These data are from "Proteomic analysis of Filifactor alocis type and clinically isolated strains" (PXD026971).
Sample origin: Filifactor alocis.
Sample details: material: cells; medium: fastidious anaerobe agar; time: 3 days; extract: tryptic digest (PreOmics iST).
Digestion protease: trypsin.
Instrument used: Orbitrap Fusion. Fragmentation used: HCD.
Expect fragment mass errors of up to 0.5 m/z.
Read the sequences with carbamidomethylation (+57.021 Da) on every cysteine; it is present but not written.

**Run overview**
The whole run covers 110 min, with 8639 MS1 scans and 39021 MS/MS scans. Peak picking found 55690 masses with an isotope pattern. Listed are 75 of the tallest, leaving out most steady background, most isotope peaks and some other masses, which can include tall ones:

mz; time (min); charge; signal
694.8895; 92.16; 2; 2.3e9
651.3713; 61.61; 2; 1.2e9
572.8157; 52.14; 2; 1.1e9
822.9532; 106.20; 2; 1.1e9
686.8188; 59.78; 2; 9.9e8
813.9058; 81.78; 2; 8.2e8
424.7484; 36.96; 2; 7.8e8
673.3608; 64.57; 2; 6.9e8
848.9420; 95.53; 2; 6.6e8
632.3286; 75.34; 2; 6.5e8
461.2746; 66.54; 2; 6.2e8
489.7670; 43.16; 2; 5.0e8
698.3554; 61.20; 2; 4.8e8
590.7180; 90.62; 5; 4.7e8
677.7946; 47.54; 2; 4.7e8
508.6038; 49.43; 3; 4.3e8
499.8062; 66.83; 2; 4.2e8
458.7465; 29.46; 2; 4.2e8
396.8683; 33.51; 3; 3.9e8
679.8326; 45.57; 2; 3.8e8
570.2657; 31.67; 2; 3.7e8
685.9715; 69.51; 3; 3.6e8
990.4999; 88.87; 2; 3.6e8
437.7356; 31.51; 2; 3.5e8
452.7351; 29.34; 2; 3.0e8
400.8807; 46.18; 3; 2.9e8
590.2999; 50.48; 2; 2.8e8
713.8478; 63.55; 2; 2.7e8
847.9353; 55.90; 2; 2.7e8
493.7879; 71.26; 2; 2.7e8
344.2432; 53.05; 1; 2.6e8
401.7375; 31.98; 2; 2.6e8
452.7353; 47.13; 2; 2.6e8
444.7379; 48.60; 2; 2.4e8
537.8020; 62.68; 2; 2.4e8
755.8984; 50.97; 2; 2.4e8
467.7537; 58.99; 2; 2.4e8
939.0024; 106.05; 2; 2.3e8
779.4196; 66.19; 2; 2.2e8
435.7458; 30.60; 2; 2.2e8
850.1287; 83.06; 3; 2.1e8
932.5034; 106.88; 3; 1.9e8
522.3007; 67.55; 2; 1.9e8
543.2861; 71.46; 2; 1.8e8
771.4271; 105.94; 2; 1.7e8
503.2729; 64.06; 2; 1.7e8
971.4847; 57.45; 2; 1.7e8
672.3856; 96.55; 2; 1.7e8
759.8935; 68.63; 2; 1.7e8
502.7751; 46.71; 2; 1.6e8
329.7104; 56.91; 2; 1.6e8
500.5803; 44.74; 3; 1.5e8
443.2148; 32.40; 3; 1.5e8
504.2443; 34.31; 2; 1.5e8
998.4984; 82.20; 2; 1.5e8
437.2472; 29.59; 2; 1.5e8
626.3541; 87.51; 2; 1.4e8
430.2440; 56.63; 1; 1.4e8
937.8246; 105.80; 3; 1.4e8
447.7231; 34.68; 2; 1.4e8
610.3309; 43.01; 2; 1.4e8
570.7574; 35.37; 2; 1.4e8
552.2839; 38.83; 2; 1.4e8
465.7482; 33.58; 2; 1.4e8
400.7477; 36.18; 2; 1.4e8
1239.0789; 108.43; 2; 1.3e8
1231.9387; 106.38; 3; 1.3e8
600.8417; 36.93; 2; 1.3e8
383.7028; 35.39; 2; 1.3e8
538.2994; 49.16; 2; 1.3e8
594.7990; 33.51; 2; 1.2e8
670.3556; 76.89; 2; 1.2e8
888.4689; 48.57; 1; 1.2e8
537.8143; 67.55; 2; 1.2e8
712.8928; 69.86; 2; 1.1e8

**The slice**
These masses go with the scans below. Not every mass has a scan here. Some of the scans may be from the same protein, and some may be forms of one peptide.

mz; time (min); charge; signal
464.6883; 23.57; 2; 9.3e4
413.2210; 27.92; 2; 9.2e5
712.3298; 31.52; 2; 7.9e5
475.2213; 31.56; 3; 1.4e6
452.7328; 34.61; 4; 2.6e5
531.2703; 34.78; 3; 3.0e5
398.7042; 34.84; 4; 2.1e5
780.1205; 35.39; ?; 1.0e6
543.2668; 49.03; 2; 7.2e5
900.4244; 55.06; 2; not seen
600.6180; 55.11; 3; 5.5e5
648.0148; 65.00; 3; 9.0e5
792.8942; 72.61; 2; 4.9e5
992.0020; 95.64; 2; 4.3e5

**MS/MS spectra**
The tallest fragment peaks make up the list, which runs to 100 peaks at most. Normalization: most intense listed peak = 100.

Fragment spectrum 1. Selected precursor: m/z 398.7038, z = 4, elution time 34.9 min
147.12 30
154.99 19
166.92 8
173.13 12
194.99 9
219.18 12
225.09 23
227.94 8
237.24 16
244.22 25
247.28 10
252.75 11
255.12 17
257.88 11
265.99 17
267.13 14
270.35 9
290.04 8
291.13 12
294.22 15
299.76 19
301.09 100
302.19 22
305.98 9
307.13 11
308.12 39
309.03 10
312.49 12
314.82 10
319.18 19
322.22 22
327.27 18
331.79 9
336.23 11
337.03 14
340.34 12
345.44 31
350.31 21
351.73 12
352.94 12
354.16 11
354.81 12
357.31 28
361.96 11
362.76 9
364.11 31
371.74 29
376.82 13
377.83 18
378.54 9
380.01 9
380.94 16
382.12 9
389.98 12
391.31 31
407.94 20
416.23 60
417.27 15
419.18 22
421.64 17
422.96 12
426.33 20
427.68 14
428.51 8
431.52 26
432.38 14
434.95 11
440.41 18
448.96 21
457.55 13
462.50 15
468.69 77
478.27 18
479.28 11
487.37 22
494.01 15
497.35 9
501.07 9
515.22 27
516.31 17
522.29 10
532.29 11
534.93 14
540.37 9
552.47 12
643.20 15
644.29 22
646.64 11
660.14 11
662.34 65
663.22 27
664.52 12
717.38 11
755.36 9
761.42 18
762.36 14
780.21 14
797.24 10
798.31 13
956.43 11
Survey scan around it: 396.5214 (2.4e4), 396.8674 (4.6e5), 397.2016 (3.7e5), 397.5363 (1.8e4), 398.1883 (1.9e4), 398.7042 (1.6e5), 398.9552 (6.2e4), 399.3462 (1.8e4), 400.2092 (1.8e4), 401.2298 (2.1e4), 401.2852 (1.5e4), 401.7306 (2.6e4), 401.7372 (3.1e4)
Proposed peptide: NGQSHLGHVFVDGPK
How sure: 0.99
From: Multifunctional fusion protein (msrB, D6GT56)
Matched peaks: y3+ at 301.09, y6+ at 662.34, y4+ at 416.23, y1+ at 147.12, y6+ iso1 at 663.22, y5+ at 515.22, y2+ at 244.22, y6-H2O+ at 644.29, y7+ at 761.42, y9++ at 478.27, y4+ iso1 at 417.27, y10++ at 534.93

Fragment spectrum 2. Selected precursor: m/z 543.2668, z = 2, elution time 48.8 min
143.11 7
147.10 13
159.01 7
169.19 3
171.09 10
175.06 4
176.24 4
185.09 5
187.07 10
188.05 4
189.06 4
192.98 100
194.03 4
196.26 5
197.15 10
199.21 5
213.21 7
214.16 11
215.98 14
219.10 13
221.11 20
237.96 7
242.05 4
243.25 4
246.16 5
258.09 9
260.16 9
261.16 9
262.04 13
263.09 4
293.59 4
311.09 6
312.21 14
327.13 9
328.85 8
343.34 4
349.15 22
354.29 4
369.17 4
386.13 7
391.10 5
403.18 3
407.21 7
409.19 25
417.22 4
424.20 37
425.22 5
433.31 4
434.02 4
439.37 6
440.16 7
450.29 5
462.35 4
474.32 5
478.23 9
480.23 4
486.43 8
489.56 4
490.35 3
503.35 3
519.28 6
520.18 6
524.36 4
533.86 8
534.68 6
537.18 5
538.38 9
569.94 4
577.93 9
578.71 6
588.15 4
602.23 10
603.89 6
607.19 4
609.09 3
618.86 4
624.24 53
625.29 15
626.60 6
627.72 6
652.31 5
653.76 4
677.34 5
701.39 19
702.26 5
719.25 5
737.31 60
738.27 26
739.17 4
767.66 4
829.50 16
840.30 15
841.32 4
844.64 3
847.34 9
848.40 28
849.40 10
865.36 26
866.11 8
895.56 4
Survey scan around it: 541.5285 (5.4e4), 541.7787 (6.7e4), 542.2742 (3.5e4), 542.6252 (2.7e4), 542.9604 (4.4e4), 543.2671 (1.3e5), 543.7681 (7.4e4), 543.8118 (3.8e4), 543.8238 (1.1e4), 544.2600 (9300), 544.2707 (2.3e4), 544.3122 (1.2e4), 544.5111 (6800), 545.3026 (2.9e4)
Proposed peptide: none found

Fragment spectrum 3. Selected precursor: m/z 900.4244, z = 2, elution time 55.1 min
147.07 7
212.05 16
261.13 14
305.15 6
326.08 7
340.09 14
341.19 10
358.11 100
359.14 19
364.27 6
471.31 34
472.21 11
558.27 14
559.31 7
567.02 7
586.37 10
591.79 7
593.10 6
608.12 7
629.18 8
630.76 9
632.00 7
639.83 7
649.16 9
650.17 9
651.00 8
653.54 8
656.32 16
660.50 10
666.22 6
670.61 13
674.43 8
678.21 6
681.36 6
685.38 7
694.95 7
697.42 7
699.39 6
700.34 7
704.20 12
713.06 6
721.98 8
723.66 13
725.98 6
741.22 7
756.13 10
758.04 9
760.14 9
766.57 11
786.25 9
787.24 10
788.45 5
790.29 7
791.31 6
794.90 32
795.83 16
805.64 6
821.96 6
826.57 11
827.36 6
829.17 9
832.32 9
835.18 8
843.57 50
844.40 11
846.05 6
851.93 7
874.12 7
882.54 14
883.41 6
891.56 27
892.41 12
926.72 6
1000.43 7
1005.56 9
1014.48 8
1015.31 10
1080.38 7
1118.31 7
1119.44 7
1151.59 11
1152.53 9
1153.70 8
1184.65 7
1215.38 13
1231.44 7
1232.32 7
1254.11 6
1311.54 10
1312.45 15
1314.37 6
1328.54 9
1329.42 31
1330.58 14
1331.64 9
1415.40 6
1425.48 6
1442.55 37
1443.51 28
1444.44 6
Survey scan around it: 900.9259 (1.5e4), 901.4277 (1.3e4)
Proposed peptide: NPGGYCHVDLTDIPNK
How sure: 0.99
From: Multifunctional fusion protein (msrB, D6GT56)
Matched peaks: y3+ at 358.11, y15++ at 843.57, b13+ at 1442.55, y4+ at 471.31, y14++ at 794.90, b12+ at 1329.42, b13+ iso1 at 1443.51, p-H2O++ at 891.56, y3+ iso1 at 359.14, y11++ or b12-H2O++ at 656.32, b2+ at 212.05, b12-NH3+ at 1312.45, b12+ iso1 at 1330.58, y3-H2O+ at 340.09, y2+ at 261.13, y13++ at 766.57, y10+ at 1151.59, y11+ at 1311.54, y5+ at 586.37, b6+ at 649.16, b7+ at 786.25, y10+ iso1 at 1152.53, y9+ at 1014.48, b9+ at 1000.43, b4+ at 326.08, y1+ at 147.07, b13-NH3+ at 1425.48

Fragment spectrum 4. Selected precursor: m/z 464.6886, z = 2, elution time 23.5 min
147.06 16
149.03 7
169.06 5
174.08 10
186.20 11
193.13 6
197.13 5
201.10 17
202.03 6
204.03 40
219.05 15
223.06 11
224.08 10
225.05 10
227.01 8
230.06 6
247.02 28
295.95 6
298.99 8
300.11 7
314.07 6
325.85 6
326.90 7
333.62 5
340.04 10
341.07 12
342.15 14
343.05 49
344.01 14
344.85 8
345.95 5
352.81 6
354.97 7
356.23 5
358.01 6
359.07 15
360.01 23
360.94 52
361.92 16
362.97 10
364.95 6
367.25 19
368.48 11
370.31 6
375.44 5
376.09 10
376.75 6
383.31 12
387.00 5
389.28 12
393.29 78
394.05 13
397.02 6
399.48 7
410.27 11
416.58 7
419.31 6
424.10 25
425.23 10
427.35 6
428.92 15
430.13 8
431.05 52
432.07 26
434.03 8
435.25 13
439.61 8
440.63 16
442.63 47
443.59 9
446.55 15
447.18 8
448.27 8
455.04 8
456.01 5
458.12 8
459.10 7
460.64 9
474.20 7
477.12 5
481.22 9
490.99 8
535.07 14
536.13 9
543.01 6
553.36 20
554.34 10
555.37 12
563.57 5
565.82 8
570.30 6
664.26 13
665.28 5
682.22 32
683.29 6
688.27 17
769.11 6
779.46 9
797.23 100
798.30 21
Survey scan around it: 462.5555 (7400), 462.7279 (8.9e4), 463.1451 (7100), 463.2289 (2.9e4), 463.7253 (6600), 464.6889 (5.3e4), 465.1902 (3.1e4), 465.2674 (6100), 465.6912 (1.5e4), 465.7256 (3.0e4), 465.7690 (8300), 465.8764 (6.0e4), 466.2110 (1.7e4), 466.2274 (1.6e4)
Proposed peptide: MDEEGYGK
How sure: 0.99
From: Multifunctional fusion protein (msrB, D6GT56)
Matched peaks: y7+ at 797.23, y2+ at 204.03, y6+ at 682.22, b2+ at 247.02, y4+ at 424.10, y7+ iso1 at 798.30, y3+ at 367.25, y1+ at 147.06, a2+ at 219.05, y6-H2O+ at 664.26, b3+ at 376.09, y4+ iso1 at 425.23, y6+ iso1 at 683.29, b3-H2O+ at 358.01, a4+ at 477.12

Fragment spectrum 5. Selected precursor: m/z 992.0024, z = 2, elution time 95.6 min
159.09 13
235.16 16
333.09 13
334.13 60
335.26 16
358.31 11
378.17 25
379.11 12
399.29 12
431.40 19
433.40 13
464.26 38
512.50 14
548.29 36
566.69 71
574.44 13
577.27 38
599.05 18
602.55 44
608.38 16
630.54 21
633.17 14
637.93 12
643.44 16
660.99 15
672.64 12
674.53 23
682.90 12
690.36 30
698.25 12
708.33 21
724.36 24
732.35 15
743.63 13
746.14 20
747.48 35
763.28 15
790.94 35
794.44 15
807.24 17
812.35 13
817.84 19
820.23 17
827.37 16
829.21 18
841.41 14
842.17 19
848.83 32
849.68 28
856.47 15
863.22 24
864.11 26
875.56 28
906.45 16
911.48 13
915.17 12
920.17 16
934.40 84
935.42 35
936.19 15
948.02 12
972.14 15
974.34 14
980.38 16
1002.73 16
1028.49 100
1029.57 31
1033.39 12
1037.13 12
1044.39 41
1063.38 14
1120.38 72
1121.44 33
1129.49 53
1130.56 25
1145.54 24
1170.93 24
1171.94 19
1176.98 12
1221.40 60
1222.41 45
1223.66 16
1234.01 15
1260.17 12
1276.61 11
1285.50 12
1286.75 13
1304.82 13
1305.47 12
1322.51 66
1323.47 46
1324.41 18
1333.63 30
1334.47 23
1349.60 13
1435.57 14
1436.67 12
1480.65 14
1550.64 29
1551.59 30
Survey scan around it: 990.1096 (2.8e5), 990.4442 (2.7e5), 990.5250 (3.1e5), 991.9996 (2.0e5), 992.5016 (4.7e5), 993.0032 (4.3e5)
Proposed peptide: GIYVDITTGEPLFLSDDK
How sure: 0.99
From: Multifunctional fusion protein (msrB, D6GT56)
Matched peaks: y8+ at 934.40, y10+ at 1120.38, y12+ at 1322.51, y11+ at 1221.40, b3+ at 334.13, y12+ iso1 at 1323.47, y11+ iso1 at 1222.41, y5+ at 577.27, y4+ at 464.26, b5+ at 548.29, y8+ iso1 at 935.42, y10+ iso1 at 1121.44, y14+ iso1 at 1551.59, y14+ at 1550.64, b8+ at 863.22, y6+ at 724.36, y13+ at 1435.57, y9+ at 1063.38, b4+ at 433.40, y13+ iso1 at 1436.67

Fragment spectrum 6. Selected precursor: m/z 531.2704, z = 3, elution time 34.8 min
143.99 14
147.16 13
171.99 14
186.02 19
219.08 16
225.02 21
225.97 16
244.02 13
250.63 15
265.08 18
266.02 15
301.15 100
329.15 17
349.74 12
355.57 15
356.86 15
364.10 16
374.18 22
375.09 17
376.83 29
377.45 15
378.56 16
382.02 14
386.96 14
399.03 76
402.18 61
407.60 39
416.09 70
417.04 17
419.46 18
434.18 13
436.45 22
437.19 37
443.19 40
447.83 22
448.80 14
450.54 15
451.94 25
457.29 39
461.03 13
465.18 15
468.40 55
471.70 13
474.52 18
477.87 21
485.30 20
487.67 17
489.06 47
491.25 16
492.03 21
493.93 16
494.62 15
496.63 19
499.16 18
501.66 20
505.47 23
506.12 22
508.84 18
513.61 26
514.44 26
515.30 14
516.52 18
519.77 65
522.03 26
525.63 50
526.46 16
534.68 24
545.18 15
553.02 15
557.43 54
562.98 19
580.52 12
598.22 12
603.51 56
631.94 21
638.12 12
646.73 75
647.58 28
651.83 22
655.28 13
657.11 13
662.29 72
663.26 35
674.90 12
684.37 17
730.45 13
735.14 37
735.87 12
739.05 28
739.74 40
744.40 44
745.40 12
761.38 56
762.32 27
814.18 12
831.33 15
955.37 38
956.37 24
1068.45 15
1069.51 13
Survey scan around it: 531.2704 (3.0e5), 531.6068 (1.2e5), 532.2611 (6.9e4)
Same neutral mass as scan 1, in a different charge state and at about the same time. Recurring here: scan 1's y1+, y2+, y3+, y6+, y7+ and y10++.
Proposed peptide: NGQSHLGHVFVDGPK
How sure: 0.99
From: Multifunctional fusion protein (msrB, D6GT56)
Matched peaks: y3+ at 301.15, y12++ or b12++ at 646.73, y6+ at 662.29, y4+ or b8++ at 416.09, y11++ at 603.51, y7+ at 761.38, y14++ at 739.74, y9+ at 955.37, y6+ iso1 at 663.26, y7+ iso1 at 762.32, y10++ at 534.68, y9+ iso1 at 956.37, b5-H2O+ at 506.12, b8+ at 831.33, y10+ at 1068.45, b2+ at 171.99, a2+ at 143.99, y1+ at 147.16, y10+ iso1 at 1069.51, y2+ at 244.02, b13++ at 674.90

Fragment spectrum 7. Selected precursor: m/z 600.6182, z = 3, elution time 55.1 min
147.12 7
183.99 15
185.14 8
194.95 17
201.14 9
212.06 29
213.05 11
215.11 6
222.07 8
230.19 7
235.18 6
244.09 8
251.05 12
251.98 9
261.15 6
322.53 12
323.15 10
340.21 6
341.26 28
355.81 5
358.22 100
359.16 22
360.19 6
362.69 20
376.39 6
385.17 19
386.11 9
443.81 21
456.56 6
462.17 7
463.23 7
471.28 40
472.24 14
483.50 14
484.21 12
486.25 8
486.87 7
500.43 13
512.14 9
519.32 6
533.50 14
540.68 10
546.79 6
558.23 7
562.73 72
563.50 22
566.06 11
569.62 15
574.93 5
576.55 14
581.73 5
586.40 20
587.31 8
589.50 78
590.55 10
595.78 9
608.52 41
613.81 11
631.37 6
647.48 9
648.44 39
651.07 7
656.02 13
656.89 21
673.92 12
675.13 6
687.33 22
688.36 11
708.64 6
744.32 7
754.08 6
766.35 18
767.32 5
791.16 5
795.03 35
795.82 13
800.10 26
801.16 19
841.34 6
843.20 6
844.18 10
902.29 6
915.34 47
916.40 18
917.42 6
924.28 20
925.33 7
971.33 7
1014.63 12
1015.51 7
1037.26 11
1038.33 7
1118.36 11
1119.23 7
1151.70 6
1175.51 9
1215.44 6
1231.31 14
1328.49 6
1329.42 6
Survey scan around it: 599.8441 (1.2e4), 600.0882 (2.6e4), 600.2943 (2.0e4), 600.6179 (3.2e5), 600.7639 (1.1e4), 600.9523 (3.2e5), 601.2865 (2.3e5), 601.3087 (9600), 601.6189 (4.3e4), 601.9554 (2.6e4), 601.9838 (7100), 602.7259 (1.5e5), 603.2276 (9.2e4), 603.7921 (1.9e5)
Same neutral mass as scan 3, at another charge and at about the same time. The peaks in common include scan 3's y2+, y3+, y4+, y5+, y9+, y10+, y13++ and y14++.
Proposed peptide: NPGGYCHVDLTDIPNK
How sure: 0.99
From: Multifunctional fusion protein (msrB, D6GT56)
Matched peaks: y3+ at 358.22, y15+++ at 562.73, y8+ at 915.34, y4+ at 471.28, y14++ at 795.03, b2+ at 212.06, y6+ at 687.33, y3+ iso1 at 359.16, y5+ at 586.40, y13++ at 766.35, y8+ iso1 at 916.40, b2-NH3+ at 194.95, a2+ at 183.99, y4+ iso1 at 472.24, y10++ at 576.55, y9+ at 1014.63, b3-H2O+ at 251.05, y6+ iso1 at 688.36, y5+ iso1 at 587.31, y2-NH3+ at 244.09, y1+ at 147.12, y9+ iso1 at 1015.51, b12+ at 1329.42, y10+ at 1151.70, y2+ at 261.15, y3-H2O+ at 340.21

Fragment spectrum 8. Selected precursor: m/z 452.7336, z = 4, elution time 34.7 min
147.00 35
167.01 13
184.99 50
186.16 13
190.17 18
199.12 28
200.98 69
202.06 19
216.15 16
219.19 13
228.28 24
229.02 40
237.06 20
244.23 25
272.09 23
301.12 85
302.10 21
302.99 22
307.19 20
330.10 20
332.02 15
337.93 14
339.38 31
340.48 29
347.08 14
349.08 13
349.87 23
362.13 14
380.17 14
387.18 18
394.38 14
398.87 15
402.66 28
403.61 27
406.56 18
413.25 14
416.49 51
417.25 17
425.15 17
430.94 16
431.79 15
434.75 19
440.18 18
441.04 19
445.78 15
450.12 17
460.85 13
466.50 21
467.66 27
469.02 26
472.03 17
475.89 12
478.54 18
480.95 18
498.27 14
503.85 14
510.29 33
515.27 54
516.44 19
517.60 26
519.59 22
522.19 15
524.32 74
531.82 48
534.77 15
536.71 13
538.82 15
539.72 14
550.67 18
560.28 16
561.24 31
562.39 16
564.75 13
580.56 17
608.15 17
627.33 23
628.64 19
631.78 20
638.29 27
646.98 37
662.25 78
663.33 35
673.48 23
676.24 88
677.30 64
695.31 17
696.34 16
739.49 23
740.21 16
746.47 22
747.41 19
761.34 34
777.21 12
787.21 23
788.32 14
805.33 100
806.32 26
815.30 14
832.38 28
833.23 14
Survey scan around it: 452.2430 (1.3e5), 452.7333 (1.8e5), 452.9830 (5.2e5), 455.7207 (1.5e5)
Relative to scan 6, this peptide measures about 216.12 Da heavier. Shared peaks include that scan's y1+, y3+, y6+, y7+, y10++ and y14++.
Proposed peptide: SKN[+0.9840]GQSHLGHVFVDGPK
How sure: 0.75
Alternatives: SKNGQ[+0.9840]SHLGHVFVDGPK [0.20]
From: Multifunctional fusion protein (msrB, D6GT56)
Matched peaks, assuming the first: y3+ at 301.12, y6+ at 662.25, b10++ at 524.32, y5+ at 515.27, y15+++ at 531.82, y12++ at 646.98, y1+ at 147.00, y6+ iso1 at 663.33, y7+ at 761.34, y14++ at 739.49, y5+ iso1 at 516.44, b7+ at 740.21, b2+ at 216.15, y10++ at 534.77

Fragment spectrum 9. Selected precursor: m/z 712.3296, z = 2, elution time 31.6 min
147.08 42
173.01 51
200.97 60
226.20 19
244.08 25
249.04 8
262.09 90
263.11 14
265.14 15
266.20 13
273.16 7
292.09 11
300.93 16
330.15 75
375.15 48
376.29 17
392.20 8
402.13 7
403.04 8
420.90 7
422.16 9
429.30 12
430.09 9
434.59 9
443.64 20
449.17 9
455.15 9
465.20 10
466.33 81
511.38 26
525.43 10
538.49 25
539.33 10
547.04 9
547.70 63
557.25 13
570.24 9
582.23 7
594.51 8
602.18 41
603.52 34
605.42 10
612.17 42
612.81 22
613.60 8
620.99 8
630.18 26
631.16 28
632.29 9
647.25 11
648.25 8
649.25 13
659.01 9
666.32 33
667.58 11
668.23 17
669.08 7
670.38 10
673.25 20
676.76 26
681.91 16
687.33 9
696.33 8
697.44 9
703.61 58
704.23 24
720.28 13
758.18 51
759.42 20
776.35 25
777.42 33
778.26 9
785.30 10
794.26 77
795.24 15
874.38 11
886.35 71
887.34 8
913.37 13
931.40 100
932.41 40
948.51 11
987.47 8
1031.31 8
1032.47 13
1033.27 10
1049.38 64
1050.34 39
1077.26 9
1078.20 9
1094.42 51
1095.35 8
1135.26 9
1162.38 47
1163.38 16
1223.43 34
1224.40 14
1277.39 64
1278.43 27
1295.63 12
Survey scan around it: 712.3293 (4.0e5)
Proposed peptide: AEEYHQQYLDK
How sure: 0.99
From: Multifunctional fusion protein (msrB, D6GT56)
Matched peaks: y7+ at 931.40, y2+ at 262.09, y7++ at 466.33, y6+ at 794.26, b3+ at 330.15, b7+ at 886.35, b10+ at 1277.39, b8+ at 1049.38, y8++ at 547.70, b2+ at 200.97, p-H2O++ at 703.61, y8+ at 1094.42, a2+ at 173.01, b6+ at 758.18, y3+ at 375.15, b9+ at 1162.38, y1+ at 147.08, y9++ or b5-H2O+ at 612.17, y7+ iso1 at 932.41, b8+ iso1 at 1050.34, y9+ at 1223.43, y5+ at 666.32, b10+ iso1 at 1278.43, y10++ at 676.76, b5+ at 630.18, y2-H2O+ at 244.08, y6-H2O+ at 776.35, y3+ iso1 at 376.29, b9+ iso1 at 1163.38, y6+ iso1 at 795.24, y9+ iso1 at 1224.40, y7-H2O+ at 913.37, y5-NH3+ at 649.25, a4+ at 465.20, y8+ iso1 at 1095.35, b7+ iso1 at 887.34, b8-H2O+ at 1031.31, b9++ at 582.23

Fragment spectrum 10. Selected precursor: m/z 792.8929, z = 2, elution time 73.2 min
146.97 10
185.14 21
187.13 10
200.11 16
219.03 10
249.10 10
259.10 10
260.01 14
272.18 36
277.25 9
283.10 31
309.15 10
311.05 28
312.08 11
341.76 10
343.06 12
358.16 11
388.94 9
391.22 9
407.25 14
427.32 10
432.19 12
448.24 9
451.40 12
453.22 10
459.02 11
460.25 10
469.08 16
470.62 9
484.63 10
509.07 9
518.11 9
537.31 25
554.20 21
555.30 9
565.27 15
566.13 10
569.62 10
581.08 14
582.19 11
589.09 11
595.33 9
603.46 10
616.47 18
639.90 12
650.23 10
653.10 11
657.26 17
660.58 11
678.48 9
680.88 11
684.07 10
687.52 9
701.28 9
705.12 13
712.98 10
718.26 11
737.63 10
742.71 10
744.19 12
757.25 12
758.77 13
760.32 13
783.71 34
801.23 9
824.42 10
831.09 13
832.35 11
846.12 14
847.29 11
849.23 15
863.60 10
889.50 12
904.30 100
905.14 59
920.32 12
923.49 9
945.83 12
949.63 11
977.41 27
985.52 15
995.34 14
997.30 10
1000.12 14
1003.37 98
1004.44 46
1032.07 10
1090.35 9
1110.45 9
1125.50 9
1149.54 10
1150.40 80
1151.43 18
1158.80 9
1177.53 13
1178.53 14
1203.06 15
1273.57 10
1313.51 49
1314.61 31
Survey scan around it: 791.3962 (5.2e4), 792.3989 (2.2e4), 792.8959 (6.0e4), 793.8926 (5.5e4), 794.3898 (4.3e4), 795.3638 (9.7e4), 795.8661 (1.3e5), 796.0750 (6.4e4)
Proposed peptide: TGIYFVGEEEEAIK
How sure: 0.99
From: Multifunctional fusion protein (msrB, D6GT56)
Matched peaks: y8+ at 904.30, y9+ at 1003.37, y10+ at 1150.40, y8+ iso1 at 905.14, y11+ at 1313.51, y9+ iso1 at 1004.44, b3+ at 272.18, p-H2O++ at 783.71, y11+ iso1 at 1314.61, a5+ at 554.20, y10+ iso1 at 1151.43, y11++ at 657.26, y2+ at 260.01, y6+ at 718.26, y7+ at 847.29, b5+ at 582.19, y5+ at 589.09, y1+ at 146.97, b10+ at 1125.50, y6-NH3+ at 701.28

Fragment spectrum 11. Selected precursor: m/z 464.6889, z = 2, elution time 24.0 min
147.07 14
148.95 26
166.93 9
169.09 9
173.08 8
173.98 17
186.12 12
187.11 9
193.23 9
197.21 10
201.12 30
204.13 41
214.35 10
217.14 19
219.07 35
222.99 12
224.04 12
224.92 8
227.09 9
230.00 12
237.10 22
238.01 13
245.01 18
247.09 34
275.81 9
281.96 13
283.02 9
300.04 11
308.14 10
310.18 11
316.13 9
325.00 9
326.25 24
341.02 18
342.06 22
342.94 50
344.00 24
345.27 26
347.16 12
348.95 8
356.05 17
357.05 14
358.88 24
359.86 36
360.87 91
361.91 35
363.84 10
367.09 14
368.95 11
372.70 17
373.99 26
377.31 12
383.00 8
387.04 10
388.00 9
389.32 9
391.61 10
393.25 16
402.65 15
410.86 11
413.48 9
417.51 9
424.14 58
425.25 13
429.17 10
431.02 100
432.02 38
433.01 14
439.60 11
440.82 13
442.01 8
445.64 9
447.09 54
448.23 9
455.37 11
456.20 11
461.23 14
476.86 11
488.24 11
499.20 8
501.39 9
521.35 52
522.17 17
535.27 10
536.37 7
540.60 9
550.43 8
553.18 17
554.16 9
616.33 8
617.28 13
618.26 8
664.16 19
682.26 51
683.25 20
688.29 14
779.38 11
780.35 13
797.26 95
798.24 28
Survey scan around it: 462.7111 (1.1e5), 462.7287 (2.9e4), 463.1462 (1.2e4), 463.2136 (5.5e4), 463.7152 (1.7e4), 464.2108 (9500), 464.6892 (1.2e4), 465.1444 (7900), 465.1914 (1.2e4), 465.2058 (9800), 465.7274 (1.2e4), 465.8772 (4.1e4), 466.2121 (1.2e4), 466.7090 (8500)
Same precursor as scan 4 and at about the same time. Recurring here: that scan's b2+, y1+, y2+, y3+, y4+, y6+ and y7+.
Proposed peptide: MDEEGYGK
How sure: 0.99
From: Multifunctional fusion protein (msrB, D6GT56)
Matched peaks: y7+ at 797.26, y4+ at 424.14, y6+ at 682.26, y2+ at 204.13, a2+ at 219.07, b2+ at 247.09, y7+ iso1 at 798.24, y6+ iso1 at 683.25, y5+ at 553.18, y3+ at 367.09, y1+ at 147.07, y4+ iso1 at 425.25, y2-H2O+ at 186.12

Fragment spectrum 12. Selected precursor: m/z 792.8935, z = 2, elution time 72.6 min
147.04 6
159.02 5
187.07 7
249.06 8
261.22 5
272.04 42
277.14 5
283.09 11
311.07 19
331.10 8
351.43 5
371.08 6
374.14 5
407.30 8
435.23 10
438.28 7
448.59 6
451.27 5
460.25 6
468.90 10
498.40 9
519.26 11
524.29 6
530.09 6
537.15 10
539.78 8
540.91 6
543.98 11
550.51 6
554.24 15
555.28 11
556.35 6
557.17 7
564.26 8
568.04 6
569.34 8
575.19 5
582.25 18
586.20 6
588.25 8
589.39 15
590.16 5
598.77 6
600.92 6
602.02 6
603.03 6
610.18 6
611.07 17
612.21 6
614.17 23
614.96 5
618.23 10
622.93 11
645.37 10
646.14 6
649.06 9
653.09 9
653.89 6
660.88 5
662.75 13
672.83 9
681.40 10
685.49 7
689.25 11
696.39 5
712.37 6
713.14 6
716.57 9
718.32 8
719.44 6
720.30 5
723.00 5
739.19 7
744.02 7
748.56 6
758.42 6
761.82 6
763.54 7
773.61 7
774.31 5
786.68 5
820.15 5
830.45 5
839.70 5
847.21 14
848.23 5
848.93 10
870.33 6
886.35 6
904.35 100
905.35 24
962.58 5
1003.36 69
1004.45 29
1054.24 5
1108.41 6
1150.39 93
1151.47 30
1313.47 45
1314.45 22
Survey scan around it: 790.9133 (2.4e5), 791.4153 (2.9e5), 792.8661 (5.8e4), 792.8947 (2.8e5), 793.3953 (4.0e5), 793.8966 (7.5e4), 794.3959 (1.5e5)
The same precursor as scan 10. Shared peaks include that scan's y1+, y5+, y6+, y7+, y8+, y9+, y10+ and y11+.
Proposed peptide: TGIYFVGEEEEAIK
How sure: 0.99
From: Multifunctional fusion protein (msrB, D6GT56)
Matched peaks: y8+ at 904.35, y10+ at 1150.39, y9+ at 1003.36, y11+ at 1313.47, b3+ at 272.04, y10+ iso1 at 1151.47, y9+ iso1 at 1004.45, y8+ iso1 at 905.35, y11+ iso1 at 1314.45, b5+ at 582.25, a5+ at 554.24, y5+ at 589.39, y7+ at 847.21, b4+ at 435.23, b6+ at 681.40, y6+ at 718.32, b5-H2O+ at 564.26, y3+ at 331.10, y4+ at 460.25, y1+ at 147.04, y8-H2O+ at 886.35, b2+ at 159.02, y7+ iso1 at 848.23

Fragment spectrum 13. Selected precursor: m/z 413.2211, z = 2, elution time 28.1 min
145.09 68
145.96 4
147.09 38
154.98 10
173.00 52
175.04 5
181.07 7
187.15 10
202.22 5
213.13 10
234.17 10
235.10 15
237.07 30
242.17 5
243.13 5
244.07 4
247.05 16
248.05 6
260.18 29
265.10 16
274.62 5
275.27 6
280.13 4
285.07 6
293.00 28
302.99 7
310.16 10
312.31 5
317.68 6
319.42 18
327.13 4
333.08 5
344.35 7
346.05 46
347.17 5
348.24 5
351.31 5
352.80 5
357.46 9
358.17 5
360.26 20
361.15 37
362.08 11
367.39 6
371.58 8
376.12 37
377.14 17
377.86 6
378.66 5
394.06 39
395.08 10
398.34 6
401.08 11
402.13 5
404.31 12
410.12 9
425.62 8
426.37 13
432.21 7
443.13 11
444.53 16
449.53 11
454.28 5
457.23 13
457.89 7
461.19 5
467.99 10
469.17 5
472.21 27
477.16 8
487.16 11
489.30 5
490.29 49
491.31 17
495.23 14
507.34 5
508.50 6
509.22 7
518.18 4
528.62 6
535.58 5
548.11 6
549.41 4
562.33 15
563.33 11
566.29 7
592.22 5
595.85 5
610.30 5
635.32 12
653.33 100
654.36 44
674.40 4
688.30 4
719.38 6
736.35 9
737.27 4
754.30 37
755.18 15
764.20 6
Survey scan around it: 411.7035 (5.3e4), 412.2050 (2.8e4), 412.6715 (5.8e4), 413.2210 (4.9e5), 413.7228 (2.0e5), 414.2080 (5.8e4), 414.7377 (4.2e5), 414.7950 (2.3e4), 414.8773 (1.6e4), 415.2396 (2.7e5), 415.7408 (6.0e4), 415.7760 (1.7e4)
Proposed peptide: ATYETLK
How sure: 0.99
From: Multifunctional fusion protein (msrB, D6GT56)
Matched peaks: y5+ at 653.33, a2+ at 145.09, b2+ at 173.00, y4+ at 490.29, y5+ iso1 at 654.36, y1+ at 147.09, y3+ at 361.15, y6+ at 754.30, y2+ at 260.18, y4-H2O+ at 472.21, y4+ iso1 at 491.31, y6+ iso1 at 755.18, y5-H2O+ at 635.32, p-H2O++ at 404.31, y3+ iso1 at 362.08, b2-H2O+ at 154.98, y6-H2O+ at 736.35, b5+ at 566.29, y2-H2O+ at 242.17

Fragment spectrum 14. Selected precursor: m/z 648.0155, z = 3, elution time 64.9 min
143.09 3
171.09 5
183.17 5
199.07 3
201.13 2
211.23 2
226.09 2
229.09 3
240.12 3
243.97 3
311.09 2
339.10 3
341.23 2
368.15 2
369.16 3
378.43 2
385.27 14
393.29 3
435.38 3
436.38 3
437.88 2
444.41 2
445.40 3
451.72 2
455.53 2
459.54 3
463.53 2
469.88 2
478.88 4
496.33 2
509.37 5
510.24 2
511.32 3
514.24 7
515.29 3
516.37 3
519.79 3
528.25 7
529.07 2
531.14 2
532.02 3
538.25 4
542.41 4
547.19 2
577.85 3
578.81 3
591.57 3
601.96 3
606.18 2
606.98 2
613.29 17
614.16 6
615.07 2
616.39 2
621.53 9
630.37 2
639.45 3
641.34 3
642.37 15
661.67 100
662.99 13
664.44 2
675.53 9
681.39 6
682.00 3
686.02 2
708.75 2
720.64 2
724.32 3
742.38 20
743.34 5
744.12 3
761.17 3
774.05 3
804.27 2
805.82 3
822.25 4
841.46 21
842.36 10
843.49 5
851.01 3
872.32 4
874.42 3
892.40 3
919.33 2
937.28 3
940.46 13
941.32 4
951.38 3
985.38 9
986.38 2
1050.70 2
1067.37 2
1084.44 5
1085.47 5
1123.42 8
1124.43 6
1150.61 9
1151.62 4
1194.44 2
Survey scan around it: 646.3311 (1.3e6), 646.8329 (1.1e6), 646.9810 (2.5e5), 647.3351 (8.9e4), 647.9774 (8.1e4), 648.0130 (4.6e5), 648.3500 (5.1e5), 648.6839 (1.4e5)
Proposed peptide: QQEYDKPIVVEVEPLR
How sure: 0.99
From: Multifunctional fusion protein (msrB, D6GT56)
Matched peaks: y7+ at 841.46, y6+ at 742.38, y5+ at 613.29, p-H2O+++ at 642.37, y3+ at 385.27, y8+ at 940.46, y7+ iso1 at 842.36, b8-NH3+ at 985.38, y10+ at 1150.61, y4+ at 514.24, y5+ iso1 at 614.16, y6+ iso1 at 743.34, y10+ iso1 at 1151.62, y8+ iso1 at 941.32, b7-NH3+ at 872.32, a2+ at 229.09, y6-H2O+ at 724.32, y4+ iso1 at 515.29, b8-NH3+ iso1 at 986.38, b4-H2O+ at 531.14

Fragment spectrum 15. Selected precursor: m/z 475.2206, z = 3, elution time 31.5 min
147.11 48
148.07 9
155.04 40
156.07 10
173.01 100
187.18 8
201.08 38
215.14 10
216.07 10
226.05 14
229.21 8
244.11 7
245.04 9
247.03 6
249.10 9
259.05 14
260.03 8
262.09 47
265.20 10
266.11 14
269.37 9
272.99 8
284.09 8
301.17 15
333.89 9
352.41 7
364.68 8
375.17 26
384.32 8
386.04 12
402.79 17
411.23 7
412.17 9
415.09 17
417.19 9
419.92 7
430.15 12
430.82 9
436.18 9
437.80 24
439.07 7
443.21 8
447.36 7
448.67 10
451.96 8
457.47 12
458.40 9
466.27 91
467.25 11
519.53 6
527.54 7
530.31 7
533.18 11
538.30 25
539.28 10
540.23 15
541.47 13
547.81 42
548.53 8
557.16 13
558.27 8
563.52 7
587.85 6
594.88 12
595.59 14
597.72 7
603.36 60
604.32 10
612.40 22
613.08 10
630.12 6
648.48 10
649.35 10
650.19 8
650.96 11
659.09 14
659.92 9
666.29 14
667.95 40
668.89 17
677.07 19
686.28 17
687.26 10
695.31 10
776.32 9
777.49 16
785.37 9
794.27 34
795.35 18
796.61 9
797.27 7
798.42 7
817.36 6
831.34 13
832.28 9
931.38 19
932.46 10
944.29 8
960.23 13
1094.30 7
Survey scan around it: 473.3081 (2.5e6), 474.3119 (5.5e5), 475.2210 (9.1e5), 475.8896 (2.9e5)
Same neutral mass as scan 9, in a different charge state and at about the same time. The peaks in common include that scan's y1+, y2+, y3+, y5+, y6+, y7+, y7++ and y8++.
Proposed peptide: AEEYHQQYLDK
How sure: 0.99
From: Multifunctional fusion protein (msrB, D6GT56)
Matched peaks: a2+ at 173.01, y7++ at 466.27, y9-H2O++ at 603.36, y1+ at 147.11, y2+ at 262.09, y8++ at 547.81, y10-H2O++ at 667.95, b2+ at 201.08, y6+ at 794.27, y3+ at 375.17, y4+ at 538.30, y9++ at 612.40, y7+ at 931.38, y6+ iso1 at 795.35, y5+ at 666.29, y7+ iso1 at 932.46, y4+ iso1 at 539.28, y5++ at 333.89, y2-NH3+ at 245.04, y2-H2O+ at 244.11, b5+ at 630.12

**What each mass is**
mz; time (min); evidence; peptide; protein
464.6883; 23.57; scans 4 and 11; MDEEGYGK; msrB
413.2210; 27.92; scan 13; ATYETLK; msrB
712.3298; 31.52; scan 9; AEEYHQQYLDK; msrB
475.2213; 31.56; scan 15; AEEYHQQYLDK; msrB
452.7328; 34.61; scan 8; SKN[+0.9840]GQSHLGHVFVDGPK (site uncertain); msrB
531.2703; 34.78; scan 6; NGQSHLGHVFVDGPK; msrB
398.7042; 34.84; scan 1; NGQSHLGHVFVDGPK; msrB
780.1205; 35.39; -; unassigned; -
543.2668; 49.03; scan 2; unassigned; -
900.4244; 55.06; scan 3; NPGGYCHVDLTDIPNK; msrB
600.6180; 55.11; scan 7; NPGGYCHVDLTDIPNK; msrB
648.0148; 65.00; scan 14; QQEYDKPIVVEVEPLR; msrB
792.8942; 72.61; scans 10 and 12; TGIYFVGEEEEAIK; msrB
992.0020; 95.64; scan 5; GIYVDITTGEPLFLSDDK; msrB

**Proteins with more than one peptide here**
- Scans 1, 3, 4, 5, 6, 7, 8, 9, 10, 11, 12, 13, 14 and 15: 9 peptides of Multifunctional fusion protein (msrB, D6GT56). These scans cover residues 41-47, 95-108, 115-130, 135-161, 209-226, 262-278 and 300-307 of its 312 residues.